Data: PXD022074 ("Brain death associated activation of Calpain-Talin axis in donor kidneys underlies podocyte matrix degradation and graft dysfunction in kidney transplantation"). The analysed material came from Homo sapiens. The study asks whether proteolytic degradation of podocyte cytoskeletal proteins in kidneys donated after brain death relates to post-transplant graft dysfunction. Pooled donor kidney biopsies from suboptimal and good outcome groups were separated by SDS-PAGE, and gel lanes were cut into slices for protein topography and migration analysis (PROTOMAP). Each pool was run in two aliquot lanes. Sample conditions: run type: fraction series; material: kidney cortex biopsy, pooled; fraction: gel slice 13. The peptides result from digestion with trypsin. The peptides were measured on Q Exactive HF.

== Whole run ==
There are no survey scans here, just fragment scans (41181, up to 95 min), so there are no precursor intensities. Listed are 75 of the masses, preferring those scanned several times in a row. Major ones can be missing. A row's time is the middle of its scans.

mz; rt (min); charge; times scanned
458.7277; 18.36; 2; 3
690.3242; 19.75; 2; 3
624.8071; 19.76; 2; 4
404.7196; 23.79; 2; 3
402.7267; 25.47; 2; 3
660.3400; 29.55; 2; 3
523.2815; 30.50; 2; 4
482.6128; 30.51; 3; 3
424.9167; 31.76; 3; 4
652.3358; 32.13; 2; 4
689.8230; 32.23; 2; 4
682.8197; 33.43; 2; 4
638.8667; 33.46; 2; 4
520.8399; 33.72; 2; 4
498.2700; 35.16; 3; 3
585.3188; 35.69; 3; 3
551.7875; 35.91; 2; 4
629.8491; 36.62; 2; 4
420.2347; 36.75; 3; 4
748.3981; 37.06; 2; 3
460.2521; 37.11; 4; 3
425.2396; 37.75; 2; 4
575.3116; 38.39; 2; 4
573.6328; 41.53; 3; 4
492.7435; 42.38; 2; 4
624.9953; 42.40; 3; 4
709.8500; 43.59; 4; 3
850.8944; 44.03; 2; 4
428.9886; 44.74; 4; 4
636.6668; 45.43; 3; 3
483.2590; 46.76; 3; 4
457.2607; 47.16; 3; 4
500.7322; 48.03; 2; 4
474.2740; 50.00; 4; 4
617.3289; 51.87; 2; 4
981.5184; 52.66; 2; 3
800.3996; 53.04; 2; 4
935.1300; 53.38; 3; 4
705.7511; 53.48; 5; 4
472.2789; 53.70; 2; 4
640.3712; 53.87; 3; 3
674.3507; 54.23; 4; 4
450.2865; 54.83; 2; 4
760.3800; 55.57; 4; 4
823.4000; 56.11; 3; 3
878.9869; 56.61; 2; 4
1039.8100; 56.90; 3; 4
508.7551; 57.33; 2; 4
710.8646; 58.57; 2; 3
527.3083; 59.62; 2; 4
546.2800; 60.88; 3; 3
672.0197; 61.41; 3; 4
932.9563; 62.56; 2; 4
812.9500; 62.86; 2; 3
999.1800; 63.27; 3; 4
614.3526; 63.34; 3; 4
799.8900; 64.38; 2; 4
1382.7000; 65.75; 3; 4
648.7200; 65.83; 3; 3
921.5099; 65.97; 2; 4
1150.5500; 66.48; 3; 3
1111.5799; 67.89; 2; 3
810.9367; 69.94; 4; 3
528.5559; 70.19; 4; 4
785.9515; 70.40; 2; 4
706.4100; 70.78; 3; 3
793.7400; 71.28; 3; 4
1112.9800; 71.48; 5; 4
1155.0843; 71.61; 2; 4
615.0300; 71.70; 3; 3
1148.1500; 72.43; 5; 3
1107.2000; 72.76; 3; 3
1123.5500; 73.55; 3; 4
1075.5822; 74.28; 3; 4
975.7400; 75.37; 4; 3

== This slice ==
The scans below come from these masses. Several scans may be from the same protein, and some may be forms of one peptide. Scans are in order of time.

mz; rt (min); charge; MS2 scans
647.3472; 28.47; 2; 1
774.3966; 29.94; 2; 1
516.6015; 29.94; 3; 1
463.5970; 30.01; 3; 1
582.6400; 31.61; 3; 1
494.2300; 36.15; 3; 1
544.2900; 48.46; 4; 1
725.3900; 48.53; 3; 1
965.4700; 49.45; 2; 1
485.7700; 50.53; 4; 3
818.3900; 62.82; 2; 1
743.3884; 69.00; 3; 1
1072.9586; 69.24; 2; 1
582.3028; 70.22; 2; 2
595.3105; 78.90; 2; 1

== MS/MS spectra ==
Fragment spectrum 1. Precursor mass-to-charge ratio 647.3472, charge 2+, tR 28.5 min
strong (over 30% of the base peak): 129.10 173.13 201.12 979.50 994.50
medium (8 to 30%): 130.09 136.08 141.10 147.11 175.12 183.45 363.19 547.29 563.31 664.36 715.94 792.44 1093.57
Leading candidate: SLVSDKTSISEK (confidence 99%)
Ion assignments: y(1)-H2O = 129.10, a(2) = 173.13, b(2) = 201.12, y(9) = 994.50, y(1) = 147.11, y(10) = 1093.57, y(7) = 792.44, y(6) = 664.36, y(1)-NH3 = 130.09, y(10)^2 = 547.29, y(5) = 563.31, y(3) = 363.19

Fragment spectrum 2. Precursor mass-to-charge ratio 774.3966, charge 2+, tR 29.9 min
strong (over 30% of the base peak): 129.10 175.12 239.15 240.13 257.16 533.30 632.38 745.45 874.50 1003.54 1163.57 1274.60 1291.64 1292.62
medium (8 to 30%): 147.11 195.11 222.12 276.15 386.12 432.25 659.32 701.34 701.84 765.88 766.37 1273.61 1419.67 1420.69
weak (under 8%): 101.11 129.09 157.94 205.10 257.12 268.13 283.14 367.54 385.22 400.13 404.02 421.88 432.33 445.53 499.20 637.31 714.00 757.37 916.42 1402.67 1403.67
Leading candidate: KQQC[Carbamidomethyl]EELVTGTVR (confidence 99%)
Ion assignments: y(10) = 1163.57, y(11) = 1291.64, y(5) = 533.30, y(9) = 1003.54, y(1) = 175.12, y(6) = 632.38, b(2)-NH3 = 240.13, b(11) = 1274.60, y(7) = 745.45, y(8) = 874.50, b(2) = 257.16, b(2)-H2O = 239.15, y(12)-NH3^2 = 701.84, y(4) = 432.25, y(12) = 1419.67, y(12)-H2O^2 = 701.34, prec-NH3^2 = 765.88, y(11)-H2O = 1273.61, y(12)-NH3+i = 1403.67, y(11)-H2O^2 = 637.31, y(12)-NH3 = 1402.67, internal QQ = 257.12, b(7) = 916.42, b(3) = 385.22, a(1) = 101.11

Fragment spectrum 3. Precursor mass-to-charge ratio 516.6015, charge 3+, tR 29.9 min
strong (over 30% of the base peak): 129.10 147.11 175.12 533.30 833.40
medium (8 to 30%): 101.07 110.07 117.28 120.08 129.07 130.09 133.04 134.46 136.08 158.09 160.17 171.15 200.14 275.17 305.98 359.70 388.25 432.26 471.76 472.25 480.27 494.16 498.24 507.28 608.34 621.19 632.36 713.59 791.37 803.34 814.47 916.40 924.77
Same neutral mass as scan 2, at another charge and at about the same time. The peaks in common include that scan's b(7), y(1), y(4), y(5) and y(6).
Leading candidate: KQQC[Carbamidomethyl]EELVTGTVR (confidence 90%)
Ion assignments: y(1) = 175.12, y(5) = 533.30, b(6) = 803.34, y(4) = 432.26, b(7) = 916.40, y(6) = 632.36, b(2)-H2O^2 = 120.08, Imm-Q = 101.07, Imm-C(cam) = 133.04, y(1)-NH3 = 158.09

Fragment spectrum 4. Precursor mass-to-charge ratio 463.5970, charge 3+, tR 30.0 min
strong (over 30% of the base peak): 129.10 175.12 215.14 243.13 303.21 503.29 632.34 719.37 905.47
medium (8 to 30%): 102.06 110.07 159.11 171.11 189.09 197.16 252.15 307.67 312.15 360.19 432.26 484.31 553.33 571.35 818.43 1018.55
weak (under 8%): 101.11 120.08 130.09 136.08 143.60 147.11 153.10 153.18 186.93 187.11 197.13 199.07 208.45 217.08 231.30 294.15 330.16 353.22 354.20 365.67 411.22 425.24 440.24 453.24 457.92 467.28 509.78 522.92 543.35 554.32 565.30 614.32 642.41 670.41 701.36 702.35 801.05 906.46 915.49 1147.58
Leading candidate: KIEISVSEAEKR (confidence 99%)
Ion assignments: y(6) = 719.37, y(4) = 503.29, y(1) = 175.12, y(2) = 303.21, y(8) = 905.47, y(5) = 632.34, internal IE-CO = 215.14, internal IE = 243.13, b(5) = 571.35, Imm-E = 102.06, y(3) = 432.26, y(6)^2 = 360.19, y(4)^2 = 252.15, b(5)-H2O = 553.33, internal SV-CO = 159.11, y(5)-H2O^2 = 307.67, internal EIS-H2O = 312.15, y(7) = 818.43, internal SE-CO = 189.09, y(9) = 1018.55, b(4) = 484.31, y(10)-H2O^2 = 565.30, internal SE = 217.08, y(2)-NH3^2 = 143.60, a(6) = 642.41, b(3)-H2O = 353.22, y(6)-NH3 = 702.35, y(9)^2 = 509.78, b(6) = 670.41, b(3)-NH3 = 354.20, b(4)-NH3 = 467.28, y(8)^2 = 453.24, b(5)-NH3 = 554.32, y(5)-H2O = 614.32, internal EIS = 330.16, y(6)-H2O = 701.36, a(5) = 543.35, internal SV = 187.11, a(1) = 101.11, prec-NH3^3 = 457.92, internal SE-H2O = 199.07

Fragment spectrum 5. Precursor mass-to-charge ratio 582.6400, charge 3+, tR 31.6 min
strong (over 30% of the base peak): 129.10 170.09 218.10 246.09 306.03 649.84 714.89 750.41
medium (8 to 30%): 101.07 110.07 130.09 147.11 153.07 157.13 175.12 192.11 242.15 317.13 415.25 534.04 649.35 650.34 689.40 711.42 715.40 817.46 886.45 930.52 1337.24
Leading candidate: NMAIQQELEKEKQR as its M+1 isotope (confidence 90%)
Ion assignments: y(12)^2 = 750.41, y(10)-NH3^2 = 649.84, y(11)^2 = 714.89, a(2) = 218.10, b(2) = 246.09, y(10)-H2O^2 = 649.35, Imm-Q = 101.07, b(3) = 317.13, y(6) = 817.46, y(1) = 175.12, y(7) = 930.52, internal IQ = 242.15

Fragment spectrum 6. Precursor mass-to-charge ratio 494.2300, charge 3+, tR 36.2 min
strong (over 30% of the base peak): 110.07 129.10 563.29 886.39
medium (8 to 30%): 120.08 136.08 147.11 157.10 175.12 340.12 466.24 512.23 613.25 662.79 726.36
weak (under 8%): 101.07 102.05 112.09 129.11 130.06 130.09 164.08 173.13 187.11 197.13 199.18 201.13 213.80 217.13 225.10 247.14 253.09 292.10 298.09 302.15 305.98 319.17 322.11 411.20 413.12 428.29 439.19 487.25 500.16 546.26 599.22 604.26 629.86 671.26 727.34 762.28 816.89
Leading candidate: GVVSDHC[Carbamidomethyl]YPFSGR (confidence 90%)
Ion assignments: a(2) = 129.10, y(5) = 563.29, Imm-H = 110.07, y(7) = 886.39, y(6) = 726.36, Imm-Y = 136.08, y(8)^2 = 512.23, b(2) = 157.10, y(1) = 175.12, y(11)^2 = 662.79, y(4) = 466.24, Imm-F = 120.08, internal SDH = 340.12, y(10)^2 = 613.25, y(3) = 319.17, internal SDHC[Carbamidomethyl] = 500.16, internal SDH-H2O = 322.11, internal DH = 253.09, y(5)-NH3 = 546.26, Imm-R = 129.11, internal VSDH = 439.19, y(10)-H2O^2 = 604.26, internal DHC[Carbamidomethyl] = 413.12, internal HC[Carbamidomethyl] = 298.09, internal DH-CO = 225.10, internal VS = 187.11, Imm-R-NH3 = 112.09

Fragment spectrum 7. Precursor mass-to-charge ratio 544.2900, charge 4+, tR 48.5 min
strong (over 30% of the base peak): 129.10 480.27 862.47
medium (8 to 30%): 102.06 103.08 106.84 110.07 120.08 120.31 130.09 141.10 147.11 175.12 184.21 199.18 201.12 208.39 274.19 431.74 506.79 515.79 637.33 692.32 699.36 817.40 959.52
Leading candidate: KPFSIEDVEVAPPKAYEVR (confidence 90%)
Ion assignments: y(8)^2 = 480.27, y(7) = 862.47, y(1) = 175.12, Imm-F = 120.08, Imm-E = 102.06, b(7) = 817.40, y(5) = 637.33, y(2) = 274.19, y(8) = 959.52, y(7)^2 = 431.74, y(9)^2 = 515.79, internal SI = 201.12

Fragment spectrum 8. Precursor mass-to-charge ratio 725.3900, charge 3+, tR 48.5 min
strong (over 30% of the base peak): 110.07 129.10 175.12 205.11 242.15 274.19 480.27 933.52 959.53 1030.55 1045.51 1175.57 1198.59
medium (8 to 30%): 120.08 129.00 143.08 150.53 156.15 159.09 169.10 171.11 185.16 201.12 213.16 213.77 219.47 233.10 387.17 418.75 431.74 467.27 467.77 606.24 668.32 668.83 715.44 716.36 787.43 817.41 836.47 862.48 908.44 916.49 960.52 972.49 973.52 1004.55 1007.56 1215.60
Same neutral mass as scan 7, at another charge and at about the same time. The peaks in common include that scan's b(7), y(1), y(2), y(7), y(7)^2, y(8) and y(8)^2.
Leading candidate: KPFSIEDVEVAPPKAYEVR (confidence 90%)
Ion assignments: y(8) = 959.53, y(2) = 274.19, y(8)^2 = 480.27, b(11)-NH3 = 1198.59, b(9) = 1045.51, y(1) = 175.12, y(9) = 1030.55, y(7) = 862.48, b(8) = 916.49, internal AP = 169.10, internal SI = 201.12, y(7)^2 = 431.74, b(7) = 817.41, Imm-F = 120.08, internal VA = 171.11, b(11) = 1215.60

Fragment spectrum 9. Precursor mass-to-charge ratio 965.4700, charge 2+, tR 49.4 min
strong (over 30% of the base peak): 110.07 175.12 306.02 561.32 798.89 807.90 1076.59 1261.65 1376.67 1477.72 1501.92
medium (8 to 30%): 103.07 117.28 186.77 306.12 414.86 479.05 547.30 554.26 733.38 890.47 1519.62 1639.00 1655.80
Leading candidate: SVEHTDGQSVLTDSLWR (confidence 99%)
Ion assignments: y(14)^2 = 807.90, y(4) = 561.32, y(12) = 1376.67, y(14)-H2O^2 = 798.89, y(13) = 1477.72, Imm-H = 110.07, y(1) = 175.12, y(9) = 1076.59, y(11) = 1261.65, y(7) = 890.47, b(5) = 554.26

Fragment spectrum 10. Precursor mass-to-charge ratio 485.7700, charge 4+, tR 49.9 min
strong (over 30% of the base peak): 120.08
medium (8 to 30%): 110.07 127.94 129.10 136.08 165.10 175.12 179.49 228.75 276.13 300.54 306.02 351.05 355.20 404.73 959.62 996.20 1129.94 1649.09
Leading candidate: no confident match

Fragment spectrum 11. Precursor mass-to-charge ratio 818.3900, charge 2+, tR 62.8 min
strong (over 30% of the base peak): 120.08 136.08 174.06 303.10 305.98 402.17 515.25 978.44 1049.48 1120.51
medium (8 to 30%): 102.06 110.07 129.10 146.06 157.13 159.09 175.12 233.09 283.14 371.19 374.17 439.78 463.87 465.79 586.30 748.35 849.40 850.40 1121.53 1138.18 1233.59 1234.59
Leading candidate: not identified

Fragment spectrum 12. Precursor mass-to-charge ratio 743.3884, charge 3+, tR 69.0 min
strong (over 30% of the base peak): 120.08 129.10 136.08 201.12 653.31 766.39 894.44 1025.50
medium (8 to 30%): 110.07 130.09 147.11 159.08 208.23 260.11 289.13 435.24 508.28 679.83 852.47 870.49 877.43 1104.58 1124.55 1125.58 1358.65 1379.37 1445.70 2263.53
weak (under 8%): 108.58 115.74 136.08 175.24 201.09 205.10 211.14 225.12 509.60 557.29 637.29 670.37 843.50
Leading candidate: DLKEALISYAVMQISMC[Carbamidomethyl]KK (confidence 99%)
Ion assignments: y(1)-H2O = 129.10, Imm-Y = 136.08, y(8) = 1025.50, y(6) = 766.39, y(5) = 653.31, a(2) = 201.12, y(7) = 894.44, y(7)-NH3 = 877.43, y(9) = 1124.55, internal MQ = 260.11, b(8)-H2O = 852.47, internal C[Carbamidomethyl]K = 289.13, y(12) = 1445.70, y(1) = 147.11, b(10) = 1104.58, b(8) = 870.49, b(9)-H2O^2 = 508.28, y(3) = 435.24, y(1)-NH3 = 130.09, y(11)^2 = 679.83, y(11) = 1358.65, b(5) = 557.29, b(6) = 670.37, internal EA = 201.09

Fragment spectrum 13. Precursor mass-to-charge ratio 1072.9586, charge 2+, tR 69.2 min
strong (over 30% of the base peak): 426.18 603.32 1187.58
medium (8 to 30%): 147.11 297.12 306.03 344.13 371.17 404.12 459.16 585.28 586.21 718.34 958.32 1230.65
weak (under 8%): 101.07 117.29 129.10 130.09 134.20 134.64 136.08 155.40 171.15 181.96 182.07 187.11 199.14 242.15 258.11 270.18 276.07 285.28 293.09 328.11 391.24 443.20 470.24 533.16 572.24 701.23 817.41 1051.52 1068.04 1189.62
Leading candidate: [Gln->pyro-Glu]-QWQC[Carbamidomethyl]DQEPC[Carbamidomethyl]LVDPDMIK (confidence 99%)
Ion assignments: y(5) = 603.32, y(10) = 1187.58, b(3) = 426.18, y(6) = 718.34, internal QC[Carbamidomethyl]D = 404.12, internal PC[Carbamidomethyl]L = 371.17, y(1) = 147.11, b(4) = 586.21, internal PDM = 344.13, b(7) = 958.32, internal DPDM = 459.16, y(3) = 391.24, internal PC[Carbamidomethyl]LV = 470.24, internal DPD = 328.11, internal C[Carbamidomethyl]DQE = 533.16, internal C[Carbamidomethyl]D = 276.07, Imm-Q = 101.07, y(1)-H2O = 129.10, b(5) = 701.23, y(7) = 817.41, y(1)-NH3 = 130.09

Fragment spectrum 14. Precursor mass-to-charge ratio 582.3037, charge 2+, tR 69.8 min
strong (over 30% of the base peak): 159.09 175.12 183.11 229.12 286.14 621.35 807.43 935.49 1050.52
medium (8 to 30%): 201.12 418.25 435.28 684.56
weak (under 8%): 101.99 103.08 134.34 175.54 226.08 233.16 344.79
Leading candidate: LDGAWWFLR (confidence 99%)
Ion assignments: y(7) = 935.49, y(5) = 807.43, y(4) = 621.35, y(8) = 1050.52, Imm-W = 159.09, b(2) = 229.12, y(1) = 175.12, b(3) = 286.14, a(2) = 201.12, y(3) = 435.28, y(3)-NH3 = 418.25

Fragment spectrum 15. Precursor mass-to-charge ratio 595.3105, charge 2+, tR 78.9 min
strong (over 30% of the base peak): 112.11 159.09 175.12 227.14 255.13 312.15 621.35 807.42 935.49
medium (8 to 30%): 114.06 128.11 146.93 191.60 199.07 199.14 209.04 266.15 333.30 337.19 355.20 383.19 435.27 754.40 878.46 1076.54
Against scan 14, the neutral mass is about 26.01 Da heavier. The peaks in common include scan 14's y(1), y(3), y(4), y(5) and y(7). Shifted by that mass: scan 14's b(2) to 255.13, b(3) to 312.15.
Leading candidate: [Delta:H(2)C(2)]-LDGAWWFLR (confidence 85%)
Ion assignments: y(7) = 935.49, b(3) = 312.15, a(2) = 227.14, y(4) = 621.35, y(5) = 807.42, b(2) = 255.13, Imm-W = 159.09, y(1) = 175.12, a(1) = 112.11, y(3) = 435.27, b(4) = 383.19, a(4) = 355.20, y(6) = 878.46

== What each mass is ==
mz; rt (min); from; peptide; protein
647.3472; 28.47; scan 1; SLVSDKTSISEK; LAD1
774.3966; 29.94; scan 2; KQQC[Carbamidomethyl]EELVTGTVR; SNX4
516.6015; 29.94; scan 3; KQQC[Carbamidomethyl]EELVTGTVR; SNX4
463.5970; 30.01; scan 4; KIEISVSEAEKR; SNX4
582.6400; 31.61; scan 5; NMAIQQELEKEKQR as its M+1 isotope; STAMBP
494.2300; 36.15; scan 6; GVVSDHC[Carbamidomethyl]YPFSGR; TINAGL1
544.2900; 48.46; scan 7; KPFSIEDVEVAPPKAYEVR; ADH1B
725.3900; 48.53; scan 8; KPFSIEDVEVAPPKAYEVR; ADH1B
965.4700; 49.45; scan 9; SVEHTDGQSVLTDSLWR; SNX4
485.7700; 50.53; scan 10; unlabelled; -
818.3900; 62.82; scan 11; unlabelled; -
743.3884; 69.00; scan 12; DLKEALISYAVMQISMC[Carbamidomethyl]KK; SNX4
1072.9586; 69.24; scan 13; [Gln->pyro-Glu]-QWQC[Carbamidomethyl]DQEPC[Carbamidomethyl]LVDPDMIK; TINAGL1
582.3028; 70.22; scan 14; LDGAWWFLR; TINAGL1
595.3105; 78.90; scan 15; [Delta:H(2)C(2)]-LDGAWWFLR; TINAGL1

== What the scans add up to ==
- Scans 2, 3, 4, 9 and 12: 4 peptides of Sorting nexin-4 (SNX4, O95219). These scans cover residues 57-68, 89-105, 339-351 and 417-435 of its 450 residues.
- Scans 6, 13, 14 and 15: 3 peptides of Tubulointerstitial nephritis antigen-like (TINAGL1, Q9GZM7). These scans cover residues 132-148, 275-283 and 286-298 of its 467 residues.